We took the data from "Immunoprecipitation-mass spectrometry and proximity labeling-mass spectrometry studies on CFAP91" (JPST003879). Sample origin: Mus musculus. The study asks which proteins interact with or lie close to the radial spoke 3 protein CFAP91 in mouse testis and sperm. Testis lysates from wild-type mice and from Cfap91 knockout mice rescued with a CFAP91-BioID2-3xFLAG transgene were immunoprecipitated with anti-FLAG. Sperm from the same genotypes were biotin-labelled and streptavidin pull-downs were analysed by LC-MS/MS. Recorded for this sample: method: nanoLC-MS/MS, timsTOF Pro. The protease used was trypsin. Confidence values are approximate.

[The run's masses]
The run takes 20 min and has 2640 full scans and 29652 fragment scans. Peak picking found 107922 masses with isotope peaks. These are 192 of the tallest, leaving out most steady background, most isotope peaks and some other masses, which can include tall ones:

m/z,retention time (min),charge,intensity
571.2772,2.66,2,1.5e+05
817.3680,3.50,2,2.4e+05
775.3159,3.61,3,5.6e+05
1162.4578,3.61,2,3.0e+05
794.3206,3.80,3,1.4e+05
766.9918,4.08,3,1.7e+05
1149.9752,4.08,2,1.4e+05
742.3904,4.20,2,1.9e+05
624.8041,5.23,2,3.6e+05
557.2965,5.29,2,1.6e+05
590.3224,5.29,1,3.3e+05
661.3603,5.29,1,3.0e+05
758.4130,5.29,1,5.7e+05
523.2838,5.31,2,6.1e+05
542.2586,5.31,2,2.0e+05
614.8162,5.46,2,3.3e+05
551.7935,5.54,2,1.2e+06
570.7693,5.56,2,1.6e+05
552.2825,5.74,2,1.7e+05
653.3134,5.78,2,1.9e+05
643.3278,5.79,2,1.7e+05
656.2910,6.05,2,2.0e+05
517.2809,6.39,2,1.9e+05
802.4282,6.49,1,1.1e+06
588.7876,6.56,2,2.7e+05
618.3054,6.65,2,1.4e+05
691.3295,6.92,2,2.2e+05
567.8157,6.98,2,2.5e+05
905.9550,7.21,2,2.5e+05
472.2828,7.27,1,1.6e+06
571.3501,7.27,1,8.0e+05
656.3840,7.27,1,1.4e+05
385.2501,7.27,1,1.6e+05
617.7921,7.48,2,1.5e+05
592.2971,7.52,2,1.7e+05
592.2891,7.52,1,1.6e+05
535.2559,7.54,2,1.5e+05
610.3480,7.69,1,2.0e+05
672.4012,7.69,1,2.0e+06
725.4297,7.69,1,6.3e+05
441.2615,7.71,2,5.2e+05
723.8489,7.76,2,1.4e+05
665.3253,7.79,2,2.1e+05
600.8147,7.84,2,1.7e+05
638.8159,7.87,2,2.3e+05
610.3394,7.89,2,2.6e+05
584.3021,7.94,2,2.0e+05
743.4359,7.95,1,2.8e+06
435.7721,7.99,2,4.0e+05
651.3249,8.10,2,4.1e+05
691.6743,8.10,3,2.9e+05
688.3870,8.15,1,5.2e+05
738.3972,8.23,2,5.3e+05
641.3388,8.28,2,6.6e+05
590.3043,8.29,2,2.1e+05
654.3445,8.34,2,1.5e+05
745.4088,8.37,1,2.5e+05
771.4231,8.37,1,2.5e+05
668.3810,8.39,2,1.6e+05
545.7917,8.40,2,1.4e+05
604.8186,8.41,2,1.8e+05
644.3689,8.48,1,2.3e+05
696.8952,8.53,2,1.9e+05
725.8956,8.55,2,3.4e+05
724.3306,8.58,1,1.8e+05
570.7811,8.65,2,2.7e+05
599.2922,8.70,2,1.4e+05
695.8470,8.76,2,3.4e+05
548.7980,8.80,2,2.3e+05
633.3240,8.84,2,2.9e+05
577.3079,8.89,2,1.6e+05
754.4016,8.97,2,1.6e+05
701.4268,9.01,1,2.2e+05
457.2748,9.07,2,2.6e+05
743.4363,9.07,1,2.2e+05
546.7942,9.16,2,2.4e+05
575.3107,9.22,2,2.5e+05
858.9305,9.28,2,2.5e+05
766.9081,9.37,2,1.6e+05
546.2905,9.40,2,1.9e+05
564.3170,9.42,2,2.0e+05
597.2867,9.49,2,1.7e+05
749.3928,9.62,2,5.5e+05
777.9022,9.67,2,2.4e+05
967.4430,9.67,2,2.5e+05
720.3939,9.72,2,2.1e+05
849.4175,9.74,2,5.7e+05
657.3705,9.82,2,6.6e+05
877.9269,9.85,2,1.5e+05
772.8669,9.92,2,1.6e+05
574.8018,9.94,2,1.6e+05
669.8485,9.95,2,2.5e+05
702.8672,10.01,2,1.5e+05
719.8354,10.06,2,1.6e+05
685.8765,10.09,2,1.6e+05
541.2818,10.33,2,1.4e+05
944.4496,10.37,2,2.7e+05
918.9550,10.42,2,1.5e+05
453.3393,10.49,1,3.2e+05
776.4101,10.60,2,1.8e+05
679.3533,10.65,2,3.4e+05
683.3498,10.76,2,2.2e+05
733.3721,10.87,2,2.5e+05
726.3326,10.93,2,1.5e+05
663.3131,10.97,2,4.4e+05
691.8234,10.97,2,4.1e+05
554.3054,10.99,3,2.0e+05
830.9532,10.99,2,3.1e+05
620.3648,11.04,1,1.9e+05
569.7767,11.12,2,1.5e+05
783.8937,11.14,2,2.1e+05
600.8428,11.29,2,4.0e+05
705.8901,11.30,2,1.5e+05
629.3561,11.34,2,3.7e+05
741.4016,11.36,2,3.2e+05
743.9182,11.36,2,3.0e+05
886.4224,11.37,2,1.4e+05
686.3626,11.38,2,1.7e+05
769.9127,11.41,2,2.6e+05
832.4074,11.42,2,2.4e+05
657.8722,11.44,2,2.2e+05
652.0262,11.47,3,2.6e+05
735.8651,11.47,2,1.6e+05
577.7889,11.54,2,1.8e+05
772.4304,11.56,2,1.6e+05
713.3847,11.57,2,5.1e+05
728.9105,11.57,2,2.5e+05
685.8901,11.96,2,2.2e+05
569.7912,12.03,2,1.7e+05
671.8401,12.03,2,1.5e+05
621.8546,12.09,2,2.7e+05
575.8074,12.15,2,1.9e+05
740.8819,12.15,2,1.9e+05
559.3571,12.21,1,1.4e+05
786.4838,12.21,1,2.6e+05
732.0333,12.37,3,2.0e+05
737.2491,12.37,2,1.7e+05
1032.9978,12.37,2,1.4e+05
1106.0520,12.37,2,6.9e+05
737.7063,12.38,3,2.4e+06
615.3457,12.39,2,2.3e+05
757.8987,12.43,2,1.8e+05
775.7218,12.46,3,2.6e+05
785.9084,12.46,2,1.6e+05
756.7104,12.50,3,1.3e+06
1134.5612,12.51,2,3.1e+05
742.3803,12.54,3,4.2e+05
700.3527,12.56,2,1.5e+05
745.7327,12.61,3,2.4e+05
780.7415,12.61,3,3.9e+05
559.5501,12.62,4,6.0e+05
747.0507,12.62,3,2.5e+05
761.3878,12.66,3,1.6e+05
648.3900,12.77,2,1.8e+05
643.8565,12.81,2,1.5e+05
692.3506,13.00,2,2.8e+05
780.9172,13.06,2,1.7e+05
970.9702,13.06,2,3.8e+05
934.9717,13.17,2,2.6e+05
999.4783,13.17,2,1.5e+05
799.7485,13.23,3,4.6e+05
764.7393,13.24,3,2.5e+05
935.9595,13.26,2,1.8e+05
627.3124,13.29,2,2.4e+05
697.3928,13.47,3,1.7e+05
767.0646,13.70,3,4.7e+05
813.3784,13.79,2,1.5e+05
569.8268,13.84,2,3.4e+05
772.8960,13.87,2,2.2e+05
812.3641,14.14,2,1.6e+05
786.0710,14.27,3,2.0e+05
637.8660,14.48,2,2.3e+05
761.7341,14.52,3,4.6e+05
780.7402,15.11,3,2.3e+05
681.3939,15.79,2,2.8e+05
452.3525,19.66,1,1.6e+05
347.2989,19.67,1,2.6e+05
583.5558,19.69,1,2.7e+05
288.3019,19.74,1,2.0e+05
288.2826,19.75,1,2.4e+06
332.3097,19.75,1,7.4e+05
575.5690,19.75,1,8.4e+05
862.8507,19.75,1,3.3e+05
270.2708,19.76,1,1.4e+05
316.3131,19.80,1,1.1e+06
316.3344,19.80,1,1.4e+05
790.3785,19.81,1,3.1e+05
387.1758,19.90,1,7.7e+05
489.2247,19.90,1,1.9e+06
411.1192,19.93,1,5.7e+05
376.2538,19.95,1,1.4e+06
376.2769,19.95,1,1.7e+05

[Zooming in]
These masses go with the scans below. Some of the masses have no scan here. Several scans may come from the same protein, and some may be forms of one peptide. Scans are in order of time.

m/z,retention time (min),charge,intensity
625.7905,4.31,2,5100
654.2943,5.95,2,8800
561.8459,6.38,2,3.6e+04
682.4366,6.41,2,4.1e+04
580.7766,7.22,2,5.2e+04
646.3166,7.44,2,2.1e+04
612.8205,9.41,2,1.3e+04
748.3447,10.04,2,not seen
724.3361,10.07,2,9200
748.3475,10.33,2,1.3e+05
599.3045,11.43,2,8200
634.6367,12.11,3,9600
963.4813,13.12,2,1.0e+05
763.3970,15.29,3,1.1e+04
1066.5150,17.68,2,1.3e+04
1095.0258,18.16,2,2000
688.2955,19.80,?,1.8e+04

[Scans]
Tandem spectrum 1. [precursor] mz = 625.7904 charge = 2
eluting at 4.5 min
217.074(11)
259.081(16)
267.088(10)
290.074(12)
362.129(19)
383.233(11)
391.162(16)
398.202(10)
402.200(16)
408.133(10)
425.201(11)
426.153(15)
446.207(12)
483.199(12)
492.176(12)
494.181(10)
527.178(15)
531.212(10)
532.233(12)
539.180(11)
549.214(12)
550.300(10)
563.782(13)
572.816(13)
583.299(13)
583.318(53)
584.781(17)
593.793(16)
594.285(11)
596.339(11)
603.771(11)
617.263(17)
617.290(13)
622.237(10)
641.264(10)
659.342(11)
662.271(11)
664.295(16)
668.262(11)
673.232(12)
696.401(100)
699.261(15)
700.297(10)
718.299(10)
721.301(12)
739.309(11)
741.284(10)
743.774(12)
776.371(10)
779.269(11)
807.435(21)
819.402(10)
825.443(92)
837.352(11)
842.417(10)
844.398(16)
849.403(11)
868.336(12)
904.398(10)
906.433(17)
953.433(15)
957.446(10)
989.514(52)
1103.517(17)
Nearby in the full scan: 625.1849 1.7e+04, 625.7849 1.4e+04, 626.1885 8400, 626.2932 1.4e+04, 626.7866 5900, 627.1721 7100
Ion assignments:
383.233 y3
583.318 y5
593.793 prec-CH4SO²⁺
668.262 b5
696.401 y6
739.309 b6
807.435 y7-H2O
825.443 y7
868.336 b7
1103.517 y9
Possible peptides:
* M[Oxidation]DYELAEVHK (confidence 0.99)

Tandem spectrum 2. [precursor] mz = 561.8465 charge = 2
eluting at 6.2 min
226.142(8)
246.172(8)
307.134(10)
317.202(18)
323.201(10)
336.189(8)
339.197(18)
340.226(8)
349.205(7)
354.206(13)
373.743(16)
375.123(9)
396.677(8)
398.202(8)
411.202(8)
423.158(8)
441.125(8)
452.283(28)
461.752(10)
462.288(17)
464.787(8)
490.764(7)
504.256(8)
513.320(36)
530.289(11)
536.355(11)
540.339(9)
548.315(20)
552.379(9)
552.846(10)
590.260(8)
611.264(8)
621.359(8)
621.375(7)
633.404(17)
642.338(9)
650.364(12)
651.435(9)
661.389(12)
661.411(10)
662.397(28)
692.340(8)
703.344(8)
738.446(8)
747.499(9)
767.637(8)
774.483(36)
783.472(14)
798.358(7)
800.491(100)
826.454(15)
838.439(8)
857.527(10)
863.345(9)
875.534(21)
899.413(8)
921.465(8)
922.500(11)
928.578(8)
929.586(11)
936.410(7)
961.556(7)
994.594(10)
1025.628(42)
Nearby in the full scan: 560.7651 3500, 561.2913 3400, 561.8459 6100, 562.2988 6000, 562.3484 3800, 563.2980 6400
Ion assignments:
323.201 b3
349.205 y3
452.283 internal-PQII
462.288 y4
464.787 y8²⁺
513.320 y9²⁺
548.315 b5
552.846 prec-H2O²⁺
633.404 a6
661.389 b6
774.483 b7
800.491 y7
857.527 b8-H2O
875.534 b8
928.578 y8
1025.628 y9
Possible peptides:
* PPKPQIITTK (confidence 0.99)

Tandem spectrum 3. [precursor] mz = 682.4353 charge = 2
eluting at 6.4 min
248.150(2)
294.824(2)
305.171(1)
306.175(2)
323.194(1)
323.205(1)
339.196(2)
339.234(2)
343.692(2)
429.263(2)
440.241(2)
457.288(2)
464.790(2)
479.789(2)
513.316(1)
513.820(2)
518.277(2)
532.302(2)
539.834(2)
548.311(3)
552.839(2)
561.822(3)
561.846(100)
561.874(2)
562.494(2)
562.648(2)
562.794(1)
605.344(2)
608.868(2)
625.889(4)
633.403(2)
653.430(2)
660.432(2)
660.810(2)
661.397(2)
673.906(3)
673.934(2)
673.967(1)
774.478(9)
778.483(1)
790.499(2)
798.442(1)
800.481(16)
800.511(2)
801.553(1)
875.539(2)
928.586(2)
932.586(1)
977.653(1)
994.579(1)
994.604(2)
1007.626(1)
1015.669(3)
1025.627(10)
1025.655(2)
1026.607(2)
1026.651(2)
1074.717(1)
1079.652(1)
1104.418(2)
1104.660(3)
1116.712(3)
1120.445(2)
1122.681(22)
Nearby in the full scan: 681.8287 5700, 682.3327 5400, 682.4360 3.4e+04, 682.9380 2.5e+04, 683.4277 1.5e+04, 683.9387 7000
Compared with scan 2, the neutral mass is about 241.18 Da heavier. Shared peaks include that scan's y7, y8, y8²⁺, y9 and y9²⁺. Shifted by that mass: that scan's b7 to 1015.669 (b9 here), b8 to 1116.712 (b10 here).
Ion assignments:
323.205 internal-KPP
339.234 b3
464.790 y8²⁺
513.316 y9²⁺
548.311 internal-PPKPQ
552.839 y10-H2O²⁺
561.846 y10²⁺
625.889 y11²⁺
661.397 internal-PPKPQI
800.481 y7
928.586 y8
1007.626 y9-H2O
1015.669 b9
1025.627 y9
1104.660 y10-H2O
1116.712 b10
1122.681 y10
Possible peptides:
* IKPPKPQIITTK (confidence 0.99)

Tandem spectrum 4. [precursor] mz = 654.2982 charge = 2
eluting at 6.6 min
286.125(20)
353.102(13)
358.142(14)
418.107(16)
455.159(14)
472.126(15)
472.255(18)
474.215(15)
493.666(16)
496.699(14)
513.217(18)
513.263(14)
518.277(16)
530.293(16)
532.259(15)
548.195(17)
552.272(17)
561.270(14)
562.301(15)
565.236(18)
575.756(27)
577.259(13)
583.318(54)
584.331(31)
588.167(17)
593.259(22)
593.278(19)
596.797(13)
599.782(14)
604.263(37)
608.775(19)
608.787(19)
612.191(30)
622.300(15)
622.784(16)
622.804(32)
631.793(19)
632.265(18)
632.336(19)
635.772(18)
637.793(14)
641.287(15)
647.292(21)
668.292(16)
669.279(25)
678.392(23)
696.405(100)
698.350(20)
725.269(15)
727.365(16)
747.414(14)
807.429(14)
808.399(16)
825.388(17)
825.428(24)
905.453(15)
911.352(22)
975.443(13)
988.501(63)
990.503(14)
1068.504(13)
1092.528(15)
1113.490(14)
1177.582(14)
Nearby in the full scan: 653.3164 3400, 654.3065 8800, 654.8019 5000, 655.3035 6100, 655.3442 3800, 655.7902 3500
Ion assignments:
455.159 a3
548.195 b4-CH4SO
552.272 y9²⁺
583.318 y5
612.191 b4
622.300 prec-CH4SO²⁺
678.392 y6-H2O
696.405 y6
725.269 b5
807.429 y7-H2O
825.428 y7
988.501 y8
Possible peptides:
* [Carbamidomethyl]-M[Oxidation]DYELAEVHK (confidence 0.40)

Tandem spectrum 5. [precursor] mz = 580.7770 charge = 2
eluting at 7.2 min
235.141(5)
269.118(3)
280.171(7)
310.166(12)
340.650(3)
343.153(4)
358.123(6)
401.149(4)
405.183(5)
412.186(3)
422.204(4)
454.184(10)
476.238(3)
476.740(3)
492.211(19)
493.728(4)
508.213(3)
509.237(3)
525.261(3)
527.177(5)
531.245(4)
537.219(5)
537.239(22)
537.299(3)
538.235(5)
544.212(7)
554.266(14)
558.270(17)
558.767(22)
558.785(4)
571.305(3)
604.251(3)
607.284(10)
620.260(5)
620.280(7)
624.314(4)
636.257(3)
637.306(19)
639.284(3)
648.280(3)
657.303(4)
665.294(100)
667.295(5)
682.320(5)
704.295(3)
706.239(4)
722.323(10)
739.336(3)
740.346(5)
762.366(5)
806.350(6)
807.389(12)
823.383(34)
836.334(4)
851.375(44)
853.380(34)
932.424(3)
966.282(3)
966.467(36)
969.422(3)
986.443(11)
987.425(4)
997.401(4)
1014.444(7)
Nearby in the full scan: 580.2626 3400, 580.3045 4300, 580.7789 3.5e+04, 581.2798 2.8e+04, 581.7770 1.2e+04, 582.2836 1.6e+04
Ion assignments:
405.183 b3-NH3
537.239 b4
544.212 internal-NDQW
607.284 y4-NH3
624.314 y4
637.306 a5
648.280 b5-NH3
665.294 b5
722.323 y5-NH3
739.336 y5
823.383 a6
851.375 b6
853.380 y6
966.467 y7
986.443 a7
997.401 b7-NH3
1014.444 b7
Possible peptides:
* [Carbamidomethyl]-HLNDQWYK (confidence 0.80)
* H[Carbamidomethyl]LNDQWYK (confidence 0.10)

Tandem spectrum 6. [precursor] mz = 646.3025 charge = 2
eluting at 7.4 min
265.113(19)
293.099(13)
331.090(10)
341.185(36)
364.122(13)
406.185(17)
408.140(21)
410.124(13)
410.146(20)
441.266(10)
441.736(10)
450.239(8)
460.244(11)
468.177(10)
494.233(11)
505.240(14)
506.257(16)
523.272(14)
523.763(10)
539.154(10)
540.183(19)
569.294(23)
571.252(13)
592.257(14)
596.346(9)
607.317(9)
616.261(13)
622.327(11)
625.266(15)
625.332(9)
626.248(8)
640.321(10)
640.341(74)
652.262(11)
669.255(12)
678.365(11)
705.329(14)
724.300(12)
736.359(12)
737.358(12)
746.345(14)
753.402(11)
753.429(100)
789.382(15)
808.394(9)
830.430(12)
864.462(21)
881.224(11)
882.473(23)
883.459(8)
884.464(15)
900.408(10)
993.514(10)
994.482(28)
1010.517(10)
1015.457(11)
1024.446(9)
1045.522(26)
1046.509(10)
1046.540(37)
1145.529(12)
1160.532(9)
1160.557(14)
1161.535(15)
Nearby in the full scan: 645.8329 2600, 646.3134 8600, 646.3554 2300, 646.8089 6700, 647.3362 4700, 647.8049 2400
Ion assignments:
408.140 internal-DYE
441.736 y7²⁺
494.233 internal-AEVH[Carbamidomethyl]
523.272 y8²⁺
569.294 y4
622.327 y5-H2O
640.341 y5
652.262 b5
753.429 y6
864.462 y7-H2O
882.473 y7
1045.522 y8
1160.557 y9
Possible peptides:
* MDYELAEVH[Carbamidomethyl]K (confidence 0.50)
* MDYELAE[Carbamidomethyl]VHK (confidence 0.25)

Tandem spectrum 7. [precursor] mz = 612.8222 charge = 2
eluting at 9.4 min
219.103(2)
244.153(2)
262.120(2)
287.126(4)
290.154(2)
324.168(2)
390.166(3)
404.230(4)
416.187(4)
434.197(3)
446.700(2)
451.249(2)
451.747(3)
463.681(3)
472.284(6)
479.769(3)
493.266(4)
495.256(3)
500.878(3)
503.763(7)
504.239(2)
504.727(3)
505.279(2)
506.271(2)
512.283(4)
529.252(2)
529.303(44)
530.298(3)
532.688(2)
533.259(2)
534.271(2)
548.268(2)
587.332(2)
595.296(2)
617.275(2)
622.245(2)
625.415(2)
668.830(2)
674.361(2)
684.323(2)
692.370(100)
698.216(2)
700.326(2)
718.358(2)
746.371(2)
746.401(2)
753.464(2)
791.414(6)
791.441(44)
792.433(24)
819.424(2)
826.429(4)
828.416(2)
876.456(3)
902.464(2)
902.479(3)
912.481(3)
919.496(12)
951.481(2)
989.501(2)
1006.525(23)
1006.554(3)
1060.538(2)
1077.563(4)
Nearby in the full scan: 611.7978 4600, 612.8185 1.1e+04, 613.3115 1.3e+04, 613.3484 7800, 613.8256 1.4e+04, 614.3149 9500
Ion assignments:
416.187 b4-H2O
434.197 b4
451.249 y8-H2O²⁺
451.747 y8-NH3²⁺
472.284 y4
495.256 y9-NH3²⁺
503.763 y9²⁺
512.283 y5-NH3
529.303 y5
533.259 b5
674.361 y6-H2O
692.370 y6
791.441 y7
902.479 y8-NH3
919.496 y8
989.501 y9-NH3
1006.525 y9
1060.538 y10-NH3
1077.563 y10
Possible peptides:
* FASQVYGPLSR (confidence 0.99)

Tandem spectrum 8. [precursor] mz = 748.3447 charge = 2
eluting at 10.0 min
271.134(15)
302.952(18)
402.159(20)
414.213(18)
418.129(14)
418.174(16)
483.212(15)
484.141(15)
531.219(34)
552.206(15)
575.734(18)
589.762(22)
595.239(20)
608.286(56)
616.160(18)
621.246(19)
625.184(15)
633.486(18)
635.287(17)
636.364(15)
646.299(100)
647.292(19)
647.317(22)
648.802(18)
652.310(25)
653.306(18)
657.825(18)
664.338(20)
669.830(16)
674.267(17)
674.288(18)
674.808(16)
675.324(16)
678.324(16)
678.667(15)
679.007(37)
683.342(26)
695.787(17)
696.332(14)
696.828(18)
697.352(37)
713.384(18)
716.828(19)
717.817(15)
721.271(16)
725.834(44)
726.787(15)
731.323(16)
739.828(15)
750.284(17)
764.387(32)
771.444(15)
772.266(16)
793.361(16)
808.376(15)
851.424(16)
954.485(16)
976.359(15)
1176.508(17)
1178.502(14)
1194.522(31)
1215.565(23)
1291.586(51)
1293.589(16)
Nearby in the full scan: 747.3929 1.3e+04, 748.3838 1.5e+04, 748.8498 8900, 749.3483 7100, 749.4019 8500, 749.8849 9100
Ion assignments: -
Possible peptides: none found

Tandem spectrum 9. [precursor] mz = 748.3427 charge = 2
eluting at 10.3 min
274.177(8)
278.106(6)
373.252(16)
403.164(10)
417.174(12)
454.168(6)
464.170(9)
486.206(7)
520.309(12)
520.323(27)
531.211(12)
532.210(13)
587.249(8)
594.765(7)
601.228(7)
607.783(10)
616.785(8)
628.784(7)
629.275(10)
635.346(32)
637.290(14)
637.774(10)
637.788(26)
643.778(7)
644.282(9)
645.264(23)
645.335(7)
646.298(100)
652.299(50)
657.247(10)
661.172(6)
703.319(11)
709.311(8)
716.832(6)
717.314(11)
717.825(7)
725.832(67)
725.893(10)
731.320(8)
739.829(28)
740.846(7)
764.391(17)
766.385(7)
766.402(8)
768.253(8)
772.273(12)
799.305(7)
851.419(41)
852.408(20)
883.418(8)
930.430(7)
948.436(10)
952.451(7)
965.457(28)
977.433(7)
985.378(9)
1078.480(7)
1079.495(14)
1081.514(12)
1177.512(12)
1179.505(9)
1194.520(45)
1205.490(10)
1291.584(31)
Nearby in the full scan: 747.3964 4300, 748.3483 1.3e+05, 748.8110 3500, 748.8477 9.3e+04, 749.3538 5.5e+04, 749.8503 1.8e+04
Ion assignments:
373.252 y3
417.174 b3
520.323 y4
531.211 b4
635.346 y5
637.290 y11-H2O²⁺
637.788 y11-NH3²⁺
645.264 b5
646.298 y11²⁺
657.247 internal-PDNNSE
739.829 prec-NH3²⁺
764.391 y6
851.419 y7
948.436 y8-NH3
965.457 y8
1079.495 y9
1177.512 y10-NH3
1194.520 y10
1205.490 b10-NH3
1291.584 y11
Possible peptides:
* [Carbamidomethyl]-FPDNNSEDFVVR (confidence 0.85)

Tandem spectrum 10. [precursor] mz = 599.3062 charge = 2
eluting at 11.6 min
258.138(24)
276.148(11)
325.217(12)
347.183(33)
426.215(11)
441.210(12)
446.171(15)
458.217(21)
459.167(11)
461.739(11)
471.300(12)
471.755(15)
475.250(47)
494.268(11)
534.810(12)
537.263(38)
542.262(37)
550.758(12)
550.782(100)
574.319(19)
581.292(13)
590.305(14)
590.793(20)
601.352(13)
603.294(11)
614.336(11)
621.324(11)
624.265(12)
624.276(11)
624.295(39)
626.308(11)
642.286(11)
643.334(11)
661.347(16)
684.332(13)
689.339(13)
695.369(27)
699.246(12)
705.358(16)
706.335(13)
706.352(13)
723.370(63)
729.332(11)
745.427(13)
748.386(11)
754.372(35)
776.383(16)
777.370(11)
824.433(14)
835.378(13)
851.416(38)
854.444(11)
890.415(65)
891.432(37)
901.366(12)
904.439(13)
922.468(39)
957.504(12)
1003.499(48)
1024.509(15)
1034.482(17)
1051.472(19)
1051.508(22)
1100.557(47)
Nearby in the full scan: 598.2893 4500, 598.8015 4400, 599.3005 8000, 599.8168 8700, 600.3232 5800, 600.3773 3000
Ion assignments:
458.217 y4-NH3
475.250 y4
537.263 b5
542.262 y10-NH3²⁺
550.782 y10²⁺
574.319 y5
590.305 prec-H2O²⁺
590.793 prec-NH3²⁺
624.295 b6
643.334 y6-H2O
661.347 y6
695.369 a7
705.358 b7-H2O
706.335 b7-NH3
723.370 b7
776.383 y7
851.416 b8
890.415 y8
904.439 b9-H2O
922.468 b9
1003.499 y9
1034.482 b10-NH3
1051.508 b10
1100.557 y10
Possible peptides:
* PPLNDSVQAEK (confidence 0.99)

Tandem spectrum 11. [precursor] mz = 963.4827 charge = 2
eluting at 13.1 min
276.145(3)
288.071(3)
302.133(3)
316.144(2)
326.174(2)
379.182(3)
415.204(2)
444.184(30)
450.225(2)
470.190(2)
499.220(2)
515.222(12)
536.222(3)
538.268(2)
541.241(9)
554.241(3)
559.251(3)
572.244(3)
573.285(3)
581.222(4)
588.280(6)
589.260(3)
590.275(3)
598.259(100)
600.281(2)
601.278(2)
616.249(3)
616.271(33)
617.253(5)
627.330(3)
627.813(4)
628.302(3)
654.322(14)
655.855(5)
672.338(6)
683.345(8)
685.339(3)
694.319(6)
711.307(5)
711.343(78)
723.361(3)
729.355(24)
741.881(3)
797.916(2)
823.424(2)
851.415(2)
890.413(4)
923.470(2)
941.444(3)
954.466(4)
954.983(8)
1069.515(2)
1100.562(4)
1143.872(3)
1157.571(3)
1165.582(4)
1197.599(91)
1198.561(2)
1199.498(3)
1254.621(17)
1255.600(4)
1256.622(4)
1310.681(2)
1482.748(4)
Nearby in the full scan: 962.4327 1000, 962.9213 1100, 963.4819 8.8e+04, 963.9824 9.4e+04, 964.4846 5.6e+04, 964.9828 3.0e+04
Ion assignments:
302.133 internal-EAT
444.184 b3
515.222 b4
598.259 b5-H2O
616.271 b5
655.855 y12²⁺
711.343 b6-H2O
729.355 b6
741.881 y14²⁺
797.916 y15-NH3²⁺
890.413 y8
923.470 b8
954.466 prec-H2O²⁺
954.983 prec-NH3²⁺
1100.562 y10
1197.599 y11
1310.681 y12
1482.748 y14
Possible peptides:
* [Carbamidomethyl]-AWEATLPPLNDSVQAEK (confidence 0.40)

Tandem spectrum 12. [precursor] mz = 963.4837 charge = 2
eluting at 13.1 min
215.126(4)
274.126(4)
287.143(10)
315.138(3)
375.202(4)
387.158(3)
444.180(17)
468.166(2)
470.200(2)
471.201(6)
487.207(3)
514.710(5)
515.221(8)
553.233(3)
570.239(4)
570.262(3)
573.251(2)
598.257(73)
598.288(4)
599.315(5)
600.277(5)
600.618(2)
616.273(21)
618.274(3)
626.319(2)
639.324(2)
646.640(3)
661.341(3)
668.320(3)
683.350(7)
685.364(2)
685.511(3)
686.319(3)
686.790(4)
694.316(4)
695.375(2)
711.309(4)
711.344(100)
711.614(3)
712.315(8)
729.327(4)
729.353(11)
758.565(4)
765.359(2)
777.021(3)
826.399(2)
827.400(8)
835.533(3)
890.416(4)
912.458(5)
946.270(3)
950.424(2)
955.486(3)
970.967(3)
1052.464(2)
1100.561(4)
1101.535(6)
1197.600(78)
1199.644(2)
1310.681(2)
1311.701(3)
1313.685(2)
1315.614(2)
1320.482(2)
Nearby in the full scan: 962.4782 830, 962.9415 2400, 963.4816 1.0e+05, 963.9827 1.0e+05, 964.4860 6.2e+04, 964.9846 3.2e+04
Ion assignments:
287.143 a2
315.138 b2
444.180 b3
515.221 b4
598.257 b5-H2O
599.315 y11²⁺
616.273 b5
661.341 y6
711.344 b6-H2O
729.353 b6
826.399 b7
890.416 y8
1100.561 y10
1197.600 y11
1310.681 y12
Possible peptides:
* [Carbamidomethyl]-AWEATLPPLNDSVQAEK (confidence 0.40)

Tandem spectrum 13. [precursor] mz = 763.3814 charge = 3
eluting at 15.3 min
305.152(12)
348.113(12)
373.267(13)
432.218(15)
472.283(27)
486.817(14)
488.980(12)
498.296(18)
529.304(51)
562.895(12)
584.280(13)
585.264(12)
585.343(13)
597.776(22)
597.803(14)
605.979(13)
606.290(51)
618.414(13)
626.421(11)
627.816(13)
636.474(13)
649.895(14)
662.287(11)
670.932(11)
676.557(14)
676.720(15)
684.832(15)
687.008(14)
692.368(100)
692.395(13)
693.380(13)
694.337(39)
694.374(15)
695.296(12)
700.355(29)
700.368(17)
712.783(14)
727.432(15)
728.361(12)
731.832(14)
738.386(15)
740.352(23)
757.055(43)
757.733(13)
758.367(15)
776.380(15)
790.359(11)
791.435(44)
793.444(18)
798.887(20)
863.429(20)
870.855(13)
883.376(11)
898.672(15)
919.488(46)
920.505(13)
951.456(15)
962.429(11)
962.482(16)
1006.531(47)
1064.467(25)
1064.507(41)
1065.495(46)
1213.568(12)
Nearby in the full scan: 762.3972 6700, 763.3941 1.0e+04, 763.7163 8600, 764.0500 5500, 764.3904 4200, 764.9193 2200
Compared with scan 7, this peptide measures about 1063.49 Da heavier. The peaks in common include scan 7's y4, y5, y6, y7, y8 and y9.
Ion assignments:
432.218 b7²⁺
472.283 y4
498.296 b4
529.304 y5
585.343 b5
597.776 b10-NH3²⁺
606.290 b10²⁺
692.368 y6
700.368 b6
740.352 b13-H2O²⁺
790.359 b14-NH3²⁺
791.435 y7
798.887 b14²⁺
863.429 b7
919.488 y8
1006.531 y9
1064.507 b9
Possible peptides:
* RDIISDYSNFASQVYGPLSR (confidence 0.99)

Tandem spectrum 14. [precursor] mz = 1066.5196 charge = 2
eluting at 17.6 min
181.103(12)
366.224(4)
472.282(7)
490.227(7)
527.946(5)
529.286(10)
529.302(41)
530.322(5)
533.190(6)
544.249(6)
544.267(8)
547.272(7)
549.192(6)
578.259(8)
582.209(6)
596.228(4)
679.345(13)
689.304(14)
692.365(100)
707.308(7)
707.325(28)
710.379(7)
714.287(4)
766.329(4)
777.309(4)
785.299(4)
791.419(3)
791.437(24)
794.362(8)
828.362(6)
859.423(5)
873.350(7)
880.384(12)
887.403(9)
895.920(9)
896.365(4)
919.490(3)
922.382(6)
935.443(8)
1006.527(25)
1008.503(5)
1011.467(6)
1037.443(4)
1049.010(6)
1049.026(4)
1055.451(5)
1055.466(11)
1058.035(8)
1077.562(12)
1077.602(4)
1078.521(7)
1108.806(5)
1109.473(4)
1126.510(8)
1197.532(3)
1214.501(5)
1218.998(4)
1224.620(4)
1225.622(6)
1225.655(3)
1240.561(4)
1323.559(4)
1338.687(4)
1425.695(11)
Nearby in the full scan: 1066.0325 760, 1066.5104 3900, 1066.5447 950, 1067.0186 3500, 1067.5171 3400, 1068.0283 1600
Against scan 13, this peptide measures about 156.10 Da lighter. Shared peaks include scan 13's y4, y5, y6, y7, y8 and y9. Shifted by that mass: that scan's b6 to 544.267 (b5 here), b7 to 707.325 (b6 here).
Ion assignments:
472.282 y4
529.302 y5
544.267 b5
689.304 b6-H2O
692.365 y6
707.325 b6
791.437 y7
794.362 b7
887.403 y16-NH3²⁺
895.920 y16²⁺
919.490 y8
1006.527 y9
1037.443 b9-H2O
1055.466 b9
1077.562 y10
1109.473 b10-NH3
1126.510 b10
1224.620 y11
1225.622 y11 isotope
1323.559 b12-H2O
1338.687 y12
1425.695 y13
Possible peptides:
* DIISDYSNFASQVYGPLSR (confidence 0.99)

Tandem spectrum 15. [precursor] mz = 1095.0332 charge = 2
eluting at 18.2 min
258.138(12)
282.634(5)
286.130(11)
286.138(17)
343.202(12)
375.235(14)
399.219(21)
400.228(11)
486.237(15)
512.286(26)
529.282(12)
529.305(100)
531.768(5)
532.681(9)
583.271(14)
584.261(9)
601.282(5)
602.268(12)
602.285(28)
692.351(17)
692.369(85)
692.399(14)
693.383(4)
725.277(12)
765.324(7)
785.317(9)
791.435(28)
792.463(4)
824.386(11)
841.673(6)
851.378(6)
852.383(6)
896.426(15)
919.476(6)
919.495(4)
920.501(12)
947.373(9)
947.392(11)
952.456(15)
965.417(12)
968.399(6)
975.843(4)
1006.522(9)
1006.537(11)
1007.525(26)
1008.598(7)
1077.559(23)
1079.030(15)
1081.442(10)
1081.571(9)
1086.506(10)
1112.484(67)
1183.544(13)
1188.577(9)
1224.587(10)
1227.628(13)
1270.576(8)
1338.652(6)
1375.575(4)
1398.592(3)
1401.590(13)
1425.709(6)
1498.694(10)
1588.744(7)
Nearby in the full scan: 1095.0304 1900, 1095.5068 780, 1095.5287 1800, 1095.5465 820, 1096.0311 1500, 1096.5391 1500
Relative to scan 14, this peptide measures about 57.03 Da heavier. Shared peaks include that scan's y5, y6, y7, y8, y9, y10 and y13. Moved by the same mass: that scan's b5 to 601.282, b7 to 851.378, b9 to 1112.484, b10 to 1183.544.
Ion assignments:
286.138 b2
375.235 y3
399.219 b3
512.286 y5-NH3
529.305 y5
583.271 b5-H2O
601.282 b5
692.369 y6
791.435 y7
851.378 b7
852.383 b7 isotope
919.495 y8
947.392 b8-H2O
952.456 y17²⁺
965.417 b8
1006.537 y9
1077.559 y10
1086.506 prec-NH3²⁺
1112.484 b9
1183.544 b10
1270.576 b11
1398.592 b12
1425.709 y13
Possible peptides:
* [Carbamidomethyl]-DIISDYSNFASQVYGPLSR (confidence 0.70)

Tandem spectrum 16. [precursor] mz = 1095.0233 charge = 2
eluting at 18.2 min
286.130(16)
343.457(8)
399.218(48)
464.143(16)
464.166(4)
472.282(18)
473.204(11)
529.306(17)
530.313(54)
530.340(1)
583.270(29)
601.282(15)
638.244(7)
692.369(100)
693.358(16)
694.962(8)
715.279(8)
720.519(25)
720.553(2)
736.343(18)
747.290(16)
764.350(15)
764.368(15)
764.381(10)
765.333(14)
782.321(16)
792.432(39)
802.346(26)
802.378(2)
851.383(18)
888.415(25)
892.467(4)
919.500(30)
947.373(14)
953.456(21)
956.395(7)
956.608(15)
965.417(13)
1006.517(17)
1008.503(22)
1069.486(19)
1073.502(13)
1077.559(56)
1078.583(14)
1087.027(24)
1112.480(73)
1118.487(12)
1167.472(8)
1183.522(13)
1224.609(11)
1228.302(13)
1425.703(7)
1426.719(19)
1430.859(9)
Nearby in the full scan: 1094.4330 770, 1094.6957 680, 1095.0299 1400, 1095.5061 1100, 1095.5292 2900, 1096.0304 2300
Relative to scan 14, this peptide measures about 57.01 Da heavier. The peaks in common include that scan's y4, y5, y6, y8, y9, y10, y11 and y13. Shifted by that mass: that scan's b5 to 601.282, b6 to 764.350, b7 to 851.383, b9 to 1112.480, b10 to 1183.522.
Ion assignments:
399.218 b3
472.282 y4
529.306 y5
583.270 b5-H2O
601.282 b5
692.369 y6
736.343 a6
764.350 b6
851.383 b7
919.500 y8
965.417 b8
1006.517 y9
1077.559 y10
1112.480 b9
1183.522 b10
1224.609 y11
1425.703 y13
Possible peptides:
* [Carbamidomethyl]-DIISDYSNFASQVYGPLSR (confidence 0.75)

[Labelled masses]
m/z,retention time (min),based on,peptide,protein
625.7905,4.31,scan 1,M[Oxidation]DYELAEVHK,Cfap91
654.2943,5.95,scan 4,[Carbamidomethyl]-M[Oxidation]DYELAEVHK (only a guess),"Cfap91, if the peptide is right"
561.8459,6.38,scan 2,PPKPQIITTK,Cfap91
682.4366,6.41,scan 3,IKPPKPQIITTK,Cfap91
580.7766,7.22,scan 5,[Carbamidomethyl]-HLNDQWYK (site uncertain),Cfap91
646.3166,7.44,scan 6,MDYELAEVH[Carbamidomethyl]K (only a guess),"Cfap91, if the peptide is right"
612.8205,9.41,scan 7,FASQVYGPLSR,Cfap91
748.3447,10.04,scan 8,not assigned,-
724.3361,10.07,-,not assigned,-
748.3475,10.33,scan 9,[Carbamidomethyl]-FPDNNSEDFVVR,Cfap91
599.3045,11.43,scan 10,PPLNDSVQAEK,Cfap91
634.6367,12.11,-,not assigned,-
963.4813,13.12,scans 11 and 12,[Carbamidomethyl]-AWEATLPPLNDSVQAEK (only a guess),"Cfap91, if the peptide is right"
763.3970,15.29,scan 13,RDIISDYSNFASQVYGPLSR,Cfap91
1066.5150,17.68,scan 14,DIISDYSNFASQVYGPLSR,Cfap91
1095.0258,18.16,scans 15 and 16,[Carbamidomethyl]-DIISDYSNFASQVYGPLSR (uncertain),"Cfap91, if the peptide is right"
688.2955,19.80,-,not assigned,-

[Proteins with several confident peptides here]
- Scans 1, 2, 3, 5, 7, 9, 10, 13 and 14: 9 peptides of Cilia- and flagella-associated protein 91 (Cfap91, Q8BRC6). These scans cover residues 254-264, 313-320, 357-376, 380-391, 417-428 and 438-447 of its 783 residues. Scans 4, 6, 11, 12, 15 and 16 may belong here too.